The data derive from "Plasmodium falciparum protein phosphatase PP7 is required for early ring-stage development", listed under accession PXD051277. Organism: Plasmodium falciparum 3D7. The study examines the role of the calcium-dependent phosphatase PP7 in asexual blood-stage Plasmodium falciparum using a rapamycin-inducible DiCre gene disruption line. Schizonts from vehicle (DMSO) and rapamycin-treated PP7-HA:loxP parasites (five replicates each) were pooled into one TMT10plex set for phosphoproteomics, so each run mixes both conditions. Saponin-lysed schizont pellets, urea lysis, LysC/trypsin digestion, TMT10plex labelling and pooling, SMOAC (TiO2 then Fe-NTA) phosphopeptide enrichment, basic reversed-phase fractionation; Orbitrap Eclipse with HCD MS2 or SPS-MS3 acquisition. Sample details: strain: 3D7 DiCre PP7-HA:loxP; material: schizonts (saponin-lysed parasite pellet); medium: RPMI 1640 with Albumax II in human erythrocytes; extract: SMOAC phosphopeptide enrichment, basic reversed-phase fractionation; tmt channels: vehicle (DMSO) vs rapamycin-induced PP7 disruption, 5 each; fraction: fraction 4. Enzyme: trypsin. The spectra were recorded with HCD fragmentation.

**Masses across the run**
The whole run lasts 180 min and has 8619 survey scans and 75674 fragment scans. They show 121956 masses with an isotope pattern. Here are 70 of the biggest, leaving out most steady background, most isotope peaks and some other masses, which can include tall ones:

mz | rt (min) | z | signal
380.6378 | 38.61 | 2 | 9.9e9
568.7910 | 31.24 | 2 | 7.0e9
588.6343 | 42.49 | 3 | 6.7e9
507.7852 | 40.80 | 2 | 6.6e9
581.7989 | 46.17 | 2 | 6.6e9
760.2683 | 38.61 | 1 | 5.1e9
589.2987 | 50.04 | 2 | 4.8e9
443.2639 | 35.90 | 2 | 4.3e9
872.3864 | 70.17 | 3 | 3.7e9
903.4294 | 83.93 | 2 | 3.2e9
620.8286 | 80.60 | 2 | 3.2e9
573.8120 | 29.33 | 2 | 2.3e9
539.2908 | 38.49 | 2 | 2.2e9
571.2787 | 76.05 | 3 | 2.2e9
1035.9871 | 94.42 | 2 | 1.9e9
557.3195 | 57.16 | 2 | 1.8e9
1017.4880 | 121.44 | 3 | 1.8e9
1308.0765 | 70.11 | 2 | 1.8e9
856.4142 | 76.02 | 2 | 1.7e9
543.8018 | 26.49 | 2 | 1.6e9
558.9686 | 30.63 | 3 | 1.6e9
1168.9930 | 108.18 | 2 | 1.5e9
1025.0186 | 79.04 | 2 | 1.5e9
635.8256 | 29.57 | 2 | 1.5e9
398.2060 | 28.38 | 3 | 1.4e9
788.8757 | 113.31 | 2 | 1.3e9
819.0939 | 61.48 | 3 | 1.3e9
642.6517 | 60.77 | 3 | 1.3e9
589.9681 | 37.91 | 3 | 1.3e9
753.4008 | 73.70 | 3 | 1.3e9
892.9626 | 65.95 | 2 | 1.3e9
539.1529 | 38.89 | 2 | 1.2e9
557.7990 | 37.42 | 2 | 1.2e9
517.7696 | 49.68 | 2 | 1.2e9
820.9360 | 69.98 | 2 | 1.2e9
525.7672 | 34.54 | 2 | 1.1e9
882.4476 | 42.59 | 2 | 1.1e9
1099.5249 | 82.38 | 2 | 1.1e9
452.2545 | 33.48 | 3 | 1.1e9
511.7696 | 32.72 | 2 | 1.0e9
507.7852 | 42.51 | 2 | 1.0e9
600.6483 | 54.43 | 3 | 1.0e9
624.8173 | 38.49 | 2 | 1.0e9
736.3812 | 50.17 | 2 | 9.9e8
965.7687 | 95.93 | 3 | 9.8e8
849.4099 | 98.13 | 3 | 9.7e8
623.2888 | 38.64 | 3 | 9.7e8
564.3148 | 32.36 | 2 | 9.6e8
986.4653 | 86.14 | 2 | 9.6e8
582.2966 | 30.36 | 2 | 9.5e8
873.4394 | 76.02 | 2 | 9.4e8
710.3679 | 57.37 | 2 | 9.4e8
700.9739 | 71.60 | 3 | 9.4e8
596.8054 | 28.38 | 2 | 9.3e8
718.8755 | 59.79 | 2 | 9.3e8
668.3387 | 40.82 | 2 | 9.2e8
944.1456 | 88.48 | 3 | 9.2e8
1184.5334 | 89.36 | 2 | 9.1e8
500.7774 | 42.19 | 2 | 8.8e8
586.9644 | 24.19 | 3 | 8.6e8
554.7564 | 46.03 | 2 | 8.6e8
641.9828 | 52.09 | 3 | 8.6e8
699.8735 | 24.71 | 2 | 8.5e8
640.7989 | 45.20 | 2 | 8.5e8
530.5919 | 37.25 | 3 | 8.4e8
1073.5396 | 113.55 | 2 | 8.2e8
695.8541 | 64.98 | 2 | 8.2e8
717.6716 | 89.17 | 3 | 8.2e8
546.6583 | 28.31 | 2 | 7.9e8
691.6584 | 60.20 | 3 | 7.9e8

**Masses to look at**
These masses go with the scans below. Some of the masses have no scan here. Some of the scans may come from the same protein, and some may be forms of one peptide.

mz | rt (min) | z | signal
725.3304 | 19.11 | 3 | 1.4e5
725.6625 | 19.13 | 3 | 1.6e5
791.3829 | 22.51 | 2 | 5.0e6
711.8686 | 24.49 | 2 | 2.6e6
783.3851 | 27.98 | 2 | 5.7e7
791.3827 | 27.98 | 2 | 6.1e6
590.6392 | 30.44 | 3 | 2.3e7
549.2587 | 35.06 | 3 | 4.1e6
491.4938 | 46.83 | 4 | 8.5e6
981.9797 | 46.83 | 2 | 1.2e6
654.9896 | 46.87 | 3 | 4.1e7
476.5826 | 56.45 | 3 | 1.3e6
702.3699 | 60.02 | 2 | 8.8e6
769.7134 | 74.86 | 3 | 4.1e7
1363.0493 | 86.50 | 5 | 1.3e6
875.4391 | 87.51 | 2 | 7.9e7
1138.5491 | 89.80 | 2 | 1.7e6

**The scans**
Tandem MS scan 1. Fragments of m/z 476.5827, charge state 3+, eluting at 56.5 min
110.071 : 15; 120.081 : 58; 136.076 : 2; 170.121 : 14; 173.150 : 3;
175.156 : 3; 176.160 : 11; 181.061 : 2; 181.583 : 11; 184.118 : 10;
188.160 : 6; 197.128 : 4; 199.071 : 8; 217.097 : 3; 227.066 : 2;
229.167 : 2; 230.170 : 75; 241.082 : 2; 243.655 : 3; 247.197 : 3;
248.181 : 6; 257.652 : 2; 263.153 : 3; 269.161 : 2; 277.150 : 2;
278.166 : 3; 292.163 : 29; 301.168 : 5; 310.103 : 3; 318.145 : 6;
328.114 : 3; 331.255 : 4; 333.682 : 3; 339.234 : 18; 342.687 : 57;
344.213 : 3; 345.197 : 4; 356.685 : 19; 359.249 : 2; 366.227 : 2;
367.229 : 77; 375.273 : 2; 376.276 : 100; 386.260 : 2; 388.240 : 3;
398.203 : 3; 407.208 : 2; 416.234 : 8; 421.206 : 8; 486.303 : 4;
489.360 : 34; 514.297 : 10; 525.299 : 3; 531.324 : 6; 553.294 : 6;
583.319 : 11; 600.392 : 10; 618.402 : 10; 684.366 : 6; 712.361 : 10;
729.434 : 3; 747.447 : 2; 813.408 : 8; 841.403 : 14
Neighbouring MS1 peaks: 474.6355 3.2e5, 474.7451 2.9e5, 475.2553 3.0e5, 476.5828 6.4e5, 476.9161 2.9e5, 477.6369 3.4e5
Fragment assignments:
376.276  y1
489.360  y2
618.402  y3
747.447  y4
367.229  b1
184.118  b1++
514.297  b2
257.652  b2++
359.249  y1-NH3
600.392  y3-H2O
729.434  y4-H2O
583.319  b3-H3PO4
292.163  b3-H3PO4++
712.361  b4-H3PO4
356.685  b4-H3PO4++
841.403  b5-H3PO4
421.206  b5-H3PO4++
339.234  a1
486.303  a2
110.071  immonium H
120.081  immonium F
230.170  intact tag
Best match: [TMT6plex]-HFS[Phospho]EEIK[TMT6plex]
Match confidence: secure

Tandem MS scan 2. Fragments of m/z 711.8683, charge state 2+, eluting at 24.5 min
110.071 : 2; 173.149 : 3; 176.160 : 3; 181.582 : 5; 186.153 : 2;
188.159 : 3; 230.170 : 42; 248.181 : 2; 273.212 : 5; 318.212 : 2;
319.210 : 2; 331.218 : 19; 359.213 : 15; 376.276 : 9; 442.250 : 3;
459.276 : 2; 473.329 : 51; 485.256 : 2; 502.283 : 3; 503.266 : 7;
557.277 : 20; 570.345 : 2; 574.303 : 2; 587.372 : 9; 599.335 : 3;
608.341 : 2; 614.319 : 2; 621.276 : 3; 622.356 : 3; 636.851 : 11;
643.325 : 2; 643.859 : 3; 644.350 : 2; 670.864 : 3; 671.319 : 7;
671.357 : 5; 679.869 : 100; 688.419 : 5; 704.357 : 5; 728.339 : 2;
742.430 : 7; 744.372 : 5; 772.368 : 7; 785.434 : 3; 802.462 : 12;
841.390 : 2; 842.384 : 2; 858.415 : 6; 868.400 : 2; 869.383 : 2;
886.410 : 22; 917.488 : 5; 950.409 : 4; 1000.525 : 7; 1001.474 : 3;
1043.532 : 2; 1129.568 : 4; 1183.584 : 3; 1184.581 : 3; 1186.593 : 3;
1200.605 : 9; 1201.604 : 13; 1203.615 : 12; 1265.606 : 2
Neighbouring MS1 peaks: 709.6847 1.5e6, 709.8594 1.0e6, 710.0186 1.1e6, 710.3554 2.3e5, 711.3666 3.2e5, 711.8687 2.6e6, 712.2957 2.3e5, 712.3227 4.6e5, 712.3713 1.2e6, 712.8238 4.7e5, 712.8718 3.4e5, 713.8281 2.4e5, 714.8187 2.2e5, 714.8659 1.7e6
Fragment assignments:
376.276  y1
473.329  y2
587.372  y3
688.419  y4
802.462  y5
917.488  y6
359.213  b1
621.276  b3
950.409  b6
570.345  y3-NH3
785.434  y5-NH3
1000.525  y7-CH4SO
442.250  b2-CH4SO
557.277  b3-CH4SO
671.319  b4-CH4SO
772.368  b5-CH4SO
886.410  b6-CH4SO
331.218  a1
679.869  precursor-CH4SO++
230.170  intact tag
Best match: [TMT6plex]-EM[Oxidation]DNTNPK[TMT6plex]
Match confidence: secure

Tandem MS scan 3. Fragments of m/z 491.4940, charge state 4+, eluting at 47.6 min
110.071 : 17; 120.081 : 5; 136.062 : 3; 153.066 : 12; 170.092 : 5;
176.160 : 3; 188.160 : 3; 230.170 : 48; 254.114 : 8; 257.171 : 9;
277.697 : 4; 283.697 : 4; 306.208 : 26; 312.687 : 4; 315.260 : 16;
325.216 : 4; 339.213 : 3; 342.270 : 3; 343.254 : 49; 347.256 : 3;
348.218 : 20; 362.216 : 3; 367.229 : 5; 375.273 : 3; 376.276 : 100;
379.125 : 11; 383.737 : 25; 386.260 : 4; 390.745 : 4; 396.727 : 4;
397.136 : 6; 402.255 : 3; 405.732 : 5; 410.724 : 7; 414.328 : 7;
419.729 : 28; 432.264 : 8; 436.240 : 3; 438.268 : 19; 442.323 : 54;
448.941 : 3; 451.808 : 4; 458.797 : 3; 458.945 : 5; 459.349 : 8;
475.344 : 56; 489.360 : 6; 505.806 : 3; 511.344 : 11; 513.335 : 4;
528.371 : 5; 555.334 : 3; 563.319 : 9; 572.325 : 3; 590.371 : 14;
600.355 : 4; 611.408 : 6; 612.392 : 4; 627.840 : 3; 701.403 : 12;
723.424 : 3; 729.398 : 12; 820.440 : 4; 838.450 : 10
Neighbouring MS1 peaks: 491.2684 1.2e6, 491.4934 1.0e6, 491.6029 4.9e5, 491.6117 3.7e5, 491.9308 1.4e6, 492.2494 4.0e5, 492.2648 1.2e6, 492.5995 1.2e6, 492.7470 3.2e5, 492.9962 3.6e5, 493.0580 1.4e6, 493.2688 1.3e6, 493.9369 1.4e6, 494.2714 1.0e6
Fragment assignments:
376.276  y1
513.335  y2
257.171  y2++
343.254  b1
312.687  y3-H2O++
315.260  a1
110.071  immonium H
230.170  intact tag
Best match: [TMT6plex]-LK[TMT6plex]GS[Phospho]S[Phospho]DDEHK[TMT6plex]
Match confidence: probable

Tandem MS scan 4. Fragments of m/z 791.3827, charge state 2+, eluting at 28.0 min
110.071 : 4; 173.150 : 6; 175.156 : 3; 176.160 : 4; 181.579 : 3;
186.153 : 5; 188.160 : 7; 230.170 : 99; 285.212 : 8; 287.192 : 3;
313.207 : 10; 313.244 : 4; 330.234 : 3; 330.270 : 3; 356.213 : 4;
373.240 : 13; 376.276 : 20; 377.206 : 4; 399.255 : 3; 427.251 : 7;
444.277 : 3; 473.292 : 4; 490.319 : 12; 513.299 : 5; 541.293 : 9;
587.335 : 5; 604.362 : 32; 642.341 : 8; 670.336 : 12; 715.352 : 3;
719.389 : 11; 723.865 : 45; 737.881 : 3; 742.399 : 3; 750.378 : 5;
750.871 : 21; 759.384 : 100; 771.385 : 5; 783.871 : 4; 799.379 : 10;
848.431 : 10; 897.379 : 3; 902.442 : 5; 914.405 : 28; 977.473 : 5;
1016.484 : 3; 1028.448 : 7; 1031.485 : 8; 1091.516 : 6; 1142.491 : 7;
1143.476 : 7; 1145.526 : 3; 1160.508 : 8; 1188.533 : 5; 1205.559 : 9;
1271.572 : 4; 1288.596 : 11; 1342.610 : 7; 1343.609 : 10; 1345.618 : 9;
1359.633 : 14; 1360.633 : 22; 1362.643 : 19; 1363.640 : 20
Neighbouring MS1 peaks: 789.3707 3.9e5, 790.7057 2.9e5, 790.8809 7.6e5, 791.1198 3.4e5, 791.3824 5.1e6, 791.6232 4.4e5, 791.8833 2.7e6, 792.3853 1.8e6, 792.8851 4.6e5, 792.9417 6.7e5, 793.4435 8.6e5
Fragment assignments:
376.276  y1
490.319  y2
604.362  y3
719.389  y4
848.431  y5
977.473  y6
1091.516  y7
1205.559  y8
377.206  b1
473.292  y2-NH3
587.335  y3-NH3
1188.533  y8-NH3
427.251  b2-CH4SO
541.293  b3-CH4SO
670.336  b4-CH4SO
799.379  b5-CH4SO
914.405  b6-CH4SO
1028.448  b7-CH4SO
1142.491  b8-CH4SO
759.384  precursor-CH4SO++
230.170  intact tag
Best match: [TMT6plex]-M[Oxidation]NNEEDNNK[TMT6plex]
Match confidence: secure

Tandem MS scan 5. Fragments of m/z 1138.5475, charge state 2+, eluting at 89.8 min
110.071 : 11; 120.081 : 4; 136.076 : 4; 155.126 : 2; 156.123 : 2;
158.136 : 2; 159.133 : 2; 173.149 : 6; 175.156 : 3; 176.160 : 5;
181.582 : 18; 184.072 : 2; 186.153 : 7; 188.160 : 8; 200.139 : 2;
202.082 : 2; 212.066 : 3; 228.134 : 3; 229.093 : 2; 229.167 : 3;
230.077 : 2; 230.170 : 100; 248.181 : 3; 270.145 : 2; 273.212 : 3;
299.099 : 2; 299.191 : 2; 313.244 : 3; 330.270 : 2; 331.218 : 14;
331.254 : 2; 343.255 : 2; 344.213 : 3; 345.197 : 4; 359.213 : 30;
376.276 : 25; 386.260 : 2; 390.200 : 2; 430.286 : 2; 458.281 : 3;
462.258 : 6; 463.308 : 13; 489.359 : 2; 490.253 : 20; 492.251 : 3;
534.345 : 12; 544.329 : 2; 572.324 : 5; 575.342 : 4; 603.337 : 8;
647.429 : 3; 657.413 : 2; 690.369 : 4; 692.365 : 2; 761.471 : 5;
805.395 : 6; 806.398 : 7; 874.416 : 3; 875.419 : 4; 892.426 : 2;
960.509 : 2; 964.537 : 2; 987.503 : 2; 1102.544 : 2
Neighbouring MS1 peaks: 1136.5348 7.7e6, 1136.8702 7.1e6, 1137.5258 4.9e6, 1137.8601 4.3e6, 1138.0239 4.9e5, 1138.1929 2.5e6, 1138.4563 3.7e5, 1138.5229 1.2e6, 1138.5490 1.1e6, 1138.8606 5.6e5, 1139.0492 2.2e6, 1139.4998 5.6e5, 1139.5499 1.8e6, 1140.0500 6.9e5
Fragment assignments: none
Best match: unidentified

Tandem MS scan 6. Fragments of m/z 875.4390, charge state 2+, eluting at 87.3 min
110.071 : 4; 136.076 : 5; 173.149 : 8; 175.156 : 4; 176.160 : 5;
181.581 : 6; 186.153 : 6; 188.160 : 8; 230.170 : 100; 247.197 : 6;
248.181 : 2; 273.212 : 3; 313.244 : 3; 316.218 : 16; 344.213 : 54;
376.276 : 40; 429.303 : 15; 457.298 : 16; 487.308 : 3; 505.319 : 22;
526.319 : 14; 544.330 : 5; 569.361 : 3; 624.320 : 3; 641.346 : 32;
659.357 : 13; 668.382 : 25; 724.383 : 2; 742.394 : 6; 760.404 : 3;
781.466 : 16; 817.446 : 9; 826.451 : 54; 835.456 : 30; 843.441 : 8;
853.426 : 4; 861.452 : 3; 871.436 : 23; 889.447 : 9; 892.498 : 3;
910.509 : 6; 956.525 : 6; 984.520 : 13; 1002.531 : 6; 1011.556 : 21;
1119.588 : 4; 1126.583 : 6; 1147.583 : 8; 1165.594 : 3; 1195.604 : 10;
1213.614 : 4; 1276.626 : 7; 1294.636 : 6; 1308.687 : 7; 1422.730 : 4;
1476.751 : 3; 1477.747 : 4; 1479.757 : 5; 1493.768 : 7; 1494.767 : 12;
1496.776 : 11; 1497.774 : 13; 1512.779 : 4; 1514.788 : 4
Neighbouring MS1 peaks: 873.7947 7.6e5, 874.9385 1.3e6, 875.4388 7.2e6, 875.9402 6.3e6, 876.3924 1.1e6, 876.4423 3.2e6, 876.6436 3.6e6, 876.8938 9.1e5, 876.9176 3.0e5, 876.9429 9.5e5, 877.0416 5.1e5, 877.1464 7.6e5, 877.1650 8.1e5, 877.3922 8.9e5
Fragment assignments:
376.276  y1
505.319  y2
668.382  y3
781.466  y4
910.509  y5
1011.556  y6
1126.583  y7
344.213  b1
457.298  b2
487.308  y2-H2O
892.498  y5-H2O
1195.604  y8-H3PO4
1308.687  y9-H3PO4
526.319  b3-H3PO4
641.346  b4-H3PO4
742.394  b5-H3PO4
871.436  b6-H3PO4
984.520  b7-H3PO4
1147.583  b8-H3PO4
1276.626  b9-H3PO4
316.218  a1
429.303  a2
826.451  precursor-H3PO4++
136.076  immonium Y
230.170  intact tag
Best match: [TMT6plex]-NLS[Phospho]DTELYEK[TMT6plex]
Match confidence: favoured
Next best: [TMT6plex]-NLSDT[Phospho]ELYEK[TMT6plex] [outside chance]
The peaks do not settle the modification site.

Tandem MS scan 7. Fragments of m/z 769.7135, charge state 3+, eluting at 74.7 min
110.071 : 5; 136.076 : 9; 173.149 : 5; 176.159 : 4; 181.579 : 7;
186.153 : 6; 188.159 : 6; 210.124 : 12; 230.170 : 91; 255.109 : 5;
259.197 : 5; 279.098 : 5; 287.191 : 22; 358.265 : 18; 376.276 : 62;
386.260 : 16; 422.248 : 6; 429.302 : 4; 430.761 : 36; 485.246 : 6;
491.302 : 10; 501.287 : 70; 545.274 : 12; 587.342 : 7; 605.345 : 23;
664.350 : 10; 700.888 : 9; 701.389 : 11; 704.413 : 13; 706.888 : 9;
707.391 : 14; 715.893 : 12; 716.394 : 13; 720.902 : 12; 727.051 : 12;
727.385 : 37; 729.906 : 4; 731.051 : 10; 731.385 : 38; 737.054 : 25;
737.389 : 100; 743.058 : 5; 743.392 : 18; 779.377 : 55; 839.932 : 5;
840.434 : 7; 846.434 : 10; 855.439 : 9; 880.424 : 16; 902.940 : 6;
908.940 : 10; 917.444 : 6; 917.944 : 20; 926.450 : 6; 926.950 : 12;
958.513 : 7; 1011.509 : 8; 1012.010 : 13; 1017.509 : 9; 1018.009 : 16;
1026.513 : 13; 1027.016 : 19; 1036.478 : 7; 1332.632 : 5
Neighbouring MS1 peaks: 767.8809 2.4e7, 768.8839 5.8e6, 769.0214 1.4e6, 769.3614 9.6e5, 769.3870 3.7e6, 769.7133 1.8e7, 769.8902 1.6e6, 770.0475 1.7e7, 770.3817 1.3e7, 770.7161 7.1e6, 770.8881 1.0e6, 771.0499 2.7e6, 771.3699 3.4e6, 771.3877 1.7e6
Fragment assignments:
376.276  y1
491.302  y2
605.345  y3
704.413  y4
430.761  y5++
587.342  y8++
287.191  b1
386.260  b2
501.287  b3
664.350  b4
779.377  b5
880.424  b6
422.248  y5-NH3++
958.513  y6-NH3
715.893  y11-H3PO4++
1036.478  b8-H3PO4
917.444  b15-H3PO4++
259.197  a1
358.265  a2
737.054  precursor-H3PO4+++
279.098  int(DY)
485.246  int(DRVN)
136.076  immonium Y
230.170  intact tag
716.394  y11-H3PO4++ isotope
Best match: [TMT6plex]-GVDYDTS[Phospho]SVVDRVNDK[TMT6plex]
Match confidence: uncertain
Next best: [TMT6plex]-GVDYDTSS[Phospho]VVDRVNDK[TMT6plex] [uncertain]
The peaks do not settle the modification site.

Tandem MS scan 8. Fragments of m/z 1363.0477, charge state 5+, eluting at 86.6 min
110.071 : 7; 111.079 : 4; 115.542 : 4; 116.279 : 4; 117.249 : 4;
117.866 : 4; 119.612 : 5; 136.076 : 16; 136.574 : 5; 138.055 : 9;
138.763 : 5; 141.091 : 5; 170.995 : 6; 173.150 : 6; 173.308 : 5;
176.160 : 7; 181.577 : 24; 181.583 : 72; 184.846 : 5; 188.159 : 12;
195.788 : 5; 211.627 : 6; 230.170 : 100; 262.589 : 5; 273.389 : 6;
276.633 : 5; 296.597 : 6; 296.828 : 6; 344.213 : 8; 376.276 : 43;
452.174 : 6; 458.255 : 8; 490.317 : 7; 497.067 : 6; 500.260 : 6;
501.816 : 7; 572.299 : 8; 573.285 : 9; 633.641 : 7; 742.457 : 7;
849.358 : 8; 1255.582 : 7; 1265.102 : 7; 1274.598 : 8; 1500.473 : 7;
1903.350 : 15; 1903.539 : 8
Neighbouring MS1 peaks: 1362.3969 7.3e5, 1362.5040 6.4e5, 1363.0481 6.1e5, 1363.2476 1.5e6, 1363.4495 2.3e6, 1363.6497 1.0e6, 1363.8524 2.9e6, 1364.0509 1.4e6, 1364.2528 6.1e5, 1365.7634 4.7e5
Fragment assignments: none
Best match: none found

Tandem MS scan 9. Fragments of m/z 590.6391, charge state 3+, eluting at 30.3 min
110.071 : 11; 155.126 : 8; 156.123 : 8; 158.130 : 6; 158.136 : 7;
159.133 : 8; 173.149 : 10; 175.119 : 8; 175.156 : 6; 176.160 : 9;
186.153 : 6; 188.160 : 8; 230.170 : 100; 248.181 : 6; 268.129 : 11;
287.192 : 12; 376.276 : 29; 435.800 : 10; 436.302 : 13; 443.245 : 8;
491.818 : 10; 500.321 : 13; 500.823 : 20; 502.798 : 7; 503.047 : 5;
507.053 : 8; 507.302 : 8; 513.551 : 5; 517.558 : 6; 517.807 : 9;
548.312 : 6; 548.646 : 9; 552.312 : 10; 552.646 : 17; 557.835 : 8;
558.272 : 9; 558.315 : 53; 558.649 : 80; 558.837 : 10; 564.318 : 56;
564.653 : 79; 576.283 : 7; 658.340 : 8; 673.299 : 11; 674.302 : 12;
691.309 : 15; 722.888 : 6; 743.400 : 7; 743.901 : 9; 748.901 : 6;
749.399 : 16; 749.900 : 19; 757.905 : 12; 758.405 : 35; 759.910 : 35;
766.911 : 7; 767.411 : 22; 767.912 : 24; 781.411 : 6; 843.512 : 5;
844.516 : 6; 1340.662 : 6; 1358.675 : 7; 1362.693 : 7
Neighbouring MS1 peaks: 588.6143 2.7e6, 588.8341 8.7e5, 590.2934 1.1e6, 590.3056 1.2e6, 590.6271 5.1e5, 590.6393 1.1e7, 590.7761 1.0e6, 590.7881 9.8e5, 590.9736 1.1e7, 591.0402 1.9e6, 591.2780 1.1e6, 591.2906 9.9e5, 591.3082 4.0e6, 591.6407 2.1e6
Fragment assignments:
376.276  y1
435.800  y3++
500.321  y4++
557.835  y5++
287.192  b1
443.245  b3-H3PO4
558.272  b4-H3PO4
673.299  b5-H3PO4
110.071  immonium H
230.170  intact tag
Best match: [TMT6plex]-GSS[Phospho]DDEHK[TMT6plex]K[TMT6plex]
Match confidence: uncertain
Next best: [TMT6plex]-GS[Phospho]SDDEHK[TMT6plex]K[TMT6plex] [uncertain]
The peaks do not settle the modification site.

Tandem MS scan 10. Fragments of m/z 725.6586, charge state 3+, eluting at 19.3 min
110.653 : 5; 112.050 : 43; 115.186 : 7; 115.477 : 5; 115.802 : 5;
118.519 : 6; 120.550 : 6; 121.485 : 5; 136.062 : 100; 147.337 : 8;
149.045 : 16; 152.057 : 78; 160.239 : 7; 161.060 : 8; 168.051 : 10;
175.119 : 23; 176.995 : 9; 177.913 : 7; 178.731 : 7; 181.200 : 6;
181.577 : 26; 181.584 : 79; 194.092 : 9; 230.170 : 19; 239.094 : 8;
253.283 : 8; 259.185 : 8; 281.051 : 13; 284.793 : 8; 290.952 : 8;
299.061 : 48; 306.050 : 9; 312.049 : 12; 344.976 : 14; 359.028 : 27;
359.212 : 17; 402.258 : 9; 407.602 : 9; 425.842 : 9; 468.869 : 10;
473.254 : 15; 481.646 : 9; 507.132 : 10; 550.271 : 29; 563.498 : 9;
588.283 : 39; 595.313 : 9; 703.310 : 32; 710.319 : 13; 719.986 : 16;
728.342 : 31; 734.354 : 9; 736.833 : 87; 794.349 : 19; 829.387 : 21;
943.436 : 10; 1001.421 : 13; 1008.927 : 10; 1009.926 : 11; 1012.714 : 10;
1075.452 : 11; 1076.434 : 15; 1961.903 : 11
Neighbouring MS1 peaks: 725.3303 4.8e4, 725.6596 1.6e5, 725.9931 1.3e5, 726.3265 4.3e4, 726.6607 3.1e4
Fragment assignments:
175.119  y1
728.342  y6
829.387  y7
943.436  y8
550.271  y9++
736.833  y13++
794.349  y14++
359.212  b1
473.254  b2
588.283  b3
703.310  b4
1076.434  b8
719.986  precursor-NH3+++
230.170  intact tag
Best match: [TMT6plex]-ENDN[Deamidated]GNSDRNTPNNNNR
Match confidence: secure

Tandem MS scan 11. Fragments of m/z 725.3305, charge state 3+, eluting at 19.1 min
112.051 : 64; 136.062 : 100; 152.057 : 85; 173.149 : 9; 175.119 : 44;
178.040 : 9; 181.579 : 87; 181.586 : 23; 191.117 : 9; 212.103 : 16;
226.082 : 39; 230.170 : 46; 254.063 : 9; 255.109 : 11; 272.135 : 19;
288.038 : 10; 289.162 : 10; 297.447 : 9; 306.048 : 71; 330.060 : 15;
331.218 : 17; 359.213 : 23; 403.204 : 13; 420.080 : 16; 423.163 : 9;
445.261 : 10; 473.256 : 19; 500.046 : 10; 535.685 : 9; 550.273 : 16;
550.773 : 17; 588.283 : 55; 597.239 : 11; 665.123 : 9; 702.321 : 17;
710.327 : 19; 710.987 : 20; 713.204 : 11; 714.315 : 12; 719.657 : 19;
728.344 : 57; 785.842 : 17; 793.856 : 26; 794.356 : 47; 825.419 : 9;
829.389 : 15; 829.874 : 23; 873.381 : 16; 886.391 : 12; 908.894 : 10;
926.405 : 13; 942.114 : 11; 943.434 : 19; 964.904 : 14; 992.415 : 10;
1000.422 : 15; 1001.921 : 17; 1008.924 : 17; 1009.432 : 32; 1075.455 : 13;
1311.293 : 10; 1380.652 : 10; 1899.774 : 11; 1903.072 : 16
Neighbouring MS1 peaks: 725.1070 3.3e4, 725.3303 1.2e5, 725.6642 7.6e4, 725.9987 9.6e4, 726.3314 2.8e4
Compared with scan 10, the neutral mass is about 0.98 Da lighter. Shared peaks include scan 10's b1, b2, b3, y1, y6, y7, y8 and y9++. Moved by the same mass, divided by the ion's charge: scan 10's b4 to 702.321, b8 to 1075.455, y14++ to 793.856.
Fragment assignments:
175.119  y1
289.162  y2
403.204  y3
728.344  y6
829.389  y7
943.434  y8
550.273  y9++
793.856  y14++
359.213  b1
473.256  b2
588.283  b3
702.321  b4
873.381  b6
1075.455  b8
886.391  b14++
272.135  y2-NH3
926.405  y8-NH3
331.218  a1
445.261  a2
719.657  precursor-NH3+++
230.170  intact tag
550.773  y9++ isotope
794.356  y14++ isotope
Best match: [TMT6plex]-ENDNGNSDRNTPNNNNR
Match confidence: secure

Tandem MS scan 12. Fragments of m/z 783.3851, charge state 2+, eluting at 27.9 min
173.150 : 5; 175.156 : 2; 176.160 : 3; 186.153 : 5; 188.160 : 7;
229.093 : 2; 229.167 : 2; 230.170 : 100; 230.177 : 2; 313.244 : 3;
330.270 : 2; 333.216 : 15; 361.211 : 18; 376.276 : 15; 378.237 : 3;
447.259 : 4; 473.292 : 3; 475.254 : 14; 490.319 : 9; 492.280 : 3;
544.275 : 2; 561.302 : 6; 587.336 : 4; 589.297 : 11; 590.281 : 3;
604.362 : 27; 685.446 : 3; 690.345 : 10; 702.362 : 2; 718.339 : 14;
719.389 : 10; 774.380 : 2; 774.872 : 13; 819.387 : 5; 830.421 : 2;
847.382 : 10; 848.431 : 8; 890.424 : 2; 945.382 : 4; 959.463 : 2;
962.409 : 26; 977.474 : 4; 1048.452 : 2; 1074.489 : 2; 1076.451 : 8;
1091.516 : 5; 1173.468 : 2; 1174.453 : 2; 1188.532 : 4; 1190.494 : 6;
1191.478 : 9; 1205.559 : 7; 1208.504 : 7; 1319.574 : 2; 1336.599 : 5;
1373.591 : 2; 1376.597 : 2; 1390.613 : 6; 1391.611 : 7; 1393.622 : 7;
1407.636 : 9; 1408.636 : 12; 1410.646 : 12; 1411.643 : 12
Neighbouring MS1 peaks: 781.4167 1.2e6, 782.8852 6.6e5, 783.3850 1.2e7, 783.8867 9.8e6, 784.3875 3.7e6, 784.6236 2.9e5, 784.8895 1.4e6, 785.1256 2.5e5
Relative to scan 4, the neutral mass is about 16.00 Da lighter. The peaks in common include that scan's y1, y2, y3, y4, y5, y6, y7 and y8. Moved by the same mass: scan 4's b1 to 361.211.
Fragment assignments:
376.276  y1
490.319  y2
604.362  y3
719.389  y4
848.431  y5
977.474  y6
1091.516  y7
1205.559  y8
361.211  b1
475.254  b2
589.297  b3
718.339  b4
847.382  b5
962.409  b6
1076.451  b7
1190.494  b8
473.292  y2-NH3
587.336  y3-NH3
702.362  y4-NH3
830.421  y5-H2O
959.463  y6-H2O
1074.489  y7-NH3
1188.532  y8-NH3
945.382  b6-NH3
1173.468  b8-NH3
333.216  a1
447.259  a2
561.302  a3
690.345  a4
819.387  a5
1048.452  a7
774.380  precursor-H2O++
774.872  precursor-NH3++
229.093  int(NN)
230.170  intact tag
Best match: [TMT6plex]-MNNEEDNNK[TMT6plex]
Match confidence: secure

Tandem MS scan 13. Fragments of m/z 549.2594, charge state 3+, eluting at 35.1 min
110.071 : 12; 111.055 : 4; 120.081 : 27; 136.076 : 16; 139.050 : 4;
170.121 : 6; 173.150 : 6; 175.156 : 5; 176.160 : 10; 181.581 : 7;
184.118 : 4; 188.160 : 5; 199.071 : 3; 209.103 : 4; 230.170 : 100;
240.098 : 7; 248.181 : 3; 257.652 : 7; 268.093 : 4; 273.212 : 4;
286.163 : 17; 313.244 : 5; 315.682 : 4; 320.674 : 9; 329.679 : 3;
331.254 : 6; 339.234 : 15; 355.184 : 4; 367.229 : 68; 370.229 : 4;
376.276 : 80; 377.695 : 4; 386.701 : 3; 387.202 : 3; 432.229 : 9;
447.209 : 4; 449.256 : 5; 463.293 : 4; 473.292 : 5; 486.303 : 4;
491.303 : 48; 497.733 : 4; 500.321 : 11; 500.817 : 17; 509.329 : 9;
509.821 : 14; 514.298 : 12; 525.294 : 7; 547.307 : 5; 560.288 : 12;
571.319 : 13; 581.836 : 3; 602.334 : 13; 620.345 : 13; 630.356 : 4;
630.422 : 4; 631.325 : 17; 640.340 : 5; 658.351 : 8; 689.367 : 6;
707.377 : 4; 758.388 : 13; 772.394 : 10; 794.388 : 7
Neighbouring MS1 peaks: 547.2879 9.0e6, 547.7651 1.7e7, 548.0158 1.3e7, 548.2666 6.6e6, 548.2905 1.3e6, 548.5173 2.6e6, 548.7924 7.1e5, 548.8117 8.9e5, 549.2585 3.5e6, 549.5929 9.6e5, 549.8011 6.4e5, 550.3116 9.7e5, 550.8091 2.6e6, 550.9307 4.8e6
Fragment assignments:
376.276  y1
491.303  y2
620.345  y3
707.377  y4
367.229  b1
184.118  b1++
514.298  b2
257.652  b2++
571.319  b3
286.163  b3++
658.351  b4
329.679  b4++
772.394  b5
386.701  b5++
473.292  y2-H2O
602.334  y3-H2O
689.367  y4-H2O
640.340  b4-H2O
320.674  b4-H2O++
377.695  b5-H2O++
339.234  a1
486.303  a2
630.356  a4
110.071  immonium H
120.081  immonium F
230.170  intact tag
Best match: [TMT6plex]-HFGSNS[Phospho]SEDK[TMT6plex]
Match confidence: probable
Next best: [TMT6plex]-HFGSNSS[Phospho]EDK[TMT6plex] [outside chance]
The peaks do not settle the modification site.

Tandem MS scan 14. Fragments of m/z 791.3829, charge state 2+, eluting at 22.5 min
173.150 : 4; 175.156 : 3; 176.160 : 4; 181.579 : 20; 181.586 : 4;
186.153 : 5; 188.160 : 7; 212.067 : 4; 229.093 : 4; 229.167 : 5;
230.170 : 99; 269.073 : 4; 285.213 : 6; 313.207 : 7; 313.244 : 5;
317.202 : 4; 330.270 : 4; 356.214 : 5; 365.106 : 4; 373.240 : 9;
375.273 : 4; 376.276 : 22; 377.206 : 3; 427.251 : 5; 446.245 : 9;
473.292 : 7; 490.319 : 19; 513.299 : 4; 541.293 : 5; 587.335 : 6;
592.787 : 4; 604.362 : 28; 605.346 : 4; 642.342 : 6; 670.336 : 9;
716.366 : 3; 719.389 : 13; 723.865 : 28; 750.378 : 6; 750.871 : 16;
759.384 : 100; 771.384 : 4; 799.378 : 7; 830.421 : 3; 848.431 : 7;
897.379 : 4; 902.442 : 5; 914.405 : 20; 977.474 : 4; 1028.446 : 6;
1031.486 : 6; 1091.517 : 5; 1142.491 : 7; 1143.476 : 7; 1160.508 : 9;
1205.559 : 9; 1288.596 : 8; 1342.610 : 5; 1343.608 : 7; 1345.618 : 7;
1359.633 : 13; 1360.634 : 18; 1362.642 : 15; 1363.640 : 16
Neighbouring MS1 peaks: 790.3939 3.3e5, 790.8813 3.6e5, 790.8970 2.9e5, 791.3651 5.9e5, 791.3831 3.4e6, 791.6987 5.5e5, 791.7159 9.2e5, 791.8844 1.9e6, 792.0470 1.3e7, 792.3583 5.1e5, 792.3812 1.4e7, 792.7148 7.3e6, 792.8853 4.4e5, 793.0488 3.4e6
Same precursor as scan 4, but 5 min earlier. Shared peaks include that scan's y1, y2, y3, y4, y5, y6, y7 and y8.
Fragment assignments:
376.276  y1
490.319  y2
604.362  y3
719.389  y4
848.431  y5
977.474  y6
1091.517  y7
1205.559  y8
377.206  b1
473.292  y2-NH3
587.335  y3-NH3
830.421  y5-H2O
427.251  b2-CH4SO
541.293  b3-CH4SO
670.336  b4-CH4SO
799.378  b5-CH4SO
914.405  b6-CH4SO
1028.446  b7-CH4SO
1142.491  b8-CH4SO
759.384  precursor-CH4SO++
230.170  intact tag
Best match: [TMT6plex]-M[Oxidation]NNEEDNNK[TMT6plex]
Match confidence: secure

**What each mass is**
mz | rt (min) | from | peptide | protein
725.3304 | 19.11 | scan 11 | [TMT6plex]-ENDNGNSDRNTPNNNNR | Rhoptry neck protein 12 (Q8IJM8)
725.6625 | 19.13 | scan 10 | [TMT6plex]-ENDN[Deamidated]GNSDRNTPNNNNR | Rhoptry neck protein 12 (Q8IJM8)
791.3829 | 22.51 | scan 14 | [TMT6plex]-M[Oxidation]NNEEDNNK[TMT6plex] | Rhoptry neck protein 12 (Q8IJM8)
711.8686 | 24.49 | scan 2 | [TMT6plex]-EM[Oxidation]DNTNPK[TMT6plex] | Rhoptry neck protein 12 (Q8IJM8)
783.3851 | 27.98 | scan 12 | [TMT6plex]-MNNEEDNNK[TMT6plex] | Rhoptry neck protein 12 (Q8IJM8)
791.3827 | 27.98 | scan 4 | [TMT6plex]-M[Oxidation]NNEEDNNK[TMT6plex] | Rhoptry neck protein 12 (Q8IJM8)
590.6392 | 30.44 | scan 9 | [TMT6plex]-GSS[Phospho]DDEHK[TMT6plex]K[TMT6plex] (site uncertain) | NLI interacting factor-like phosphatase, putative (Q8I3U9)
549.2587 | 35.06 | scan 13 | [TMT6plex]-HFGSNS[Phospho]SEDK[TMT6plex] (site uncertain) | Rhoptry neck protein 12 (Q8IJM8)
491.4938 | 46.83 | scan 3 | [TMT6plex]-LK[TMT6plex]GS[Phospho]S[Phospho]DDEHK[TMT6plex] | NLI interacting factor-like phosphatase, putative (Q8I3U9)
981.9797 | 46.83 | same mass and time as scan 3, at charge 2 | [TMT6plex]-LK[TMT6plex]GS[Phospho]S[Phospho]DDEHK[TMT6plex] | NLI interacting factor-like phosphatase, putative (Q8I3U9)
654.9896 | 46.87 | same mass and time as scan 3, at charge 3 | [TMT6plex]-LK[TMT6plex]GS[Phospho]S[Phospho]DDEHK[TMT6plex] | NLI interacting factor-like phosphatase, putative (Q8I3U9)
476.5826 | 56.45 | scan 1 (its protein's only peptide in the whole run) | [TMT6plex]-HFS[Phospho]EEIK[TMT6plex] | Trafficking protein particle complex subunit (O77358) (rests on one peptide)
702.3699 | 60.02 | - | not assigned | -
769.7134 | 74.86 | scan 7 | [TMT6plex]-GVDYDTS[Phospho]SVVDRVNDK[TMT6plex] (site uncertain) | Rab-GAP TBC domain-containing protein (O97299)
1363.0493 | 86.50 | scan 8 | not assigned | -
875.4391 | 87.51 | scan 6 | [TMT6plex]-NLS[Phospho]DTELYEK[TMT6plex] (site uncertain) | Rab-GAP TBC domain-containing protein (O97299)
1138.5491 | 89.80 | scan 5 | not assigned | -

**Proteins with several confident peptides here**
- Scans 2, 4, 10, 11, 12, 13 and 14: 4 peptides of Rhoptry neck protein 12 (PF3D7_1017100, Q8IJM8). These scans cover residues 41-57, 74-82, 99-108 and 229-236 of its 310 residues.
- Scans 3 and 9: 2 peptides of NLI interacting factor-like phosphatase, putative (PF3D7_0515900, Q8I3U9). These scans cover residues 305-315 of its 328 residues.
- Scans 6 and 7: 2 peptides of Rab-GAP TBC domain-containing protein (PF3D7_0323100, O97299). These scans cover residues 41-50 and 691-706 of its 1542 residues.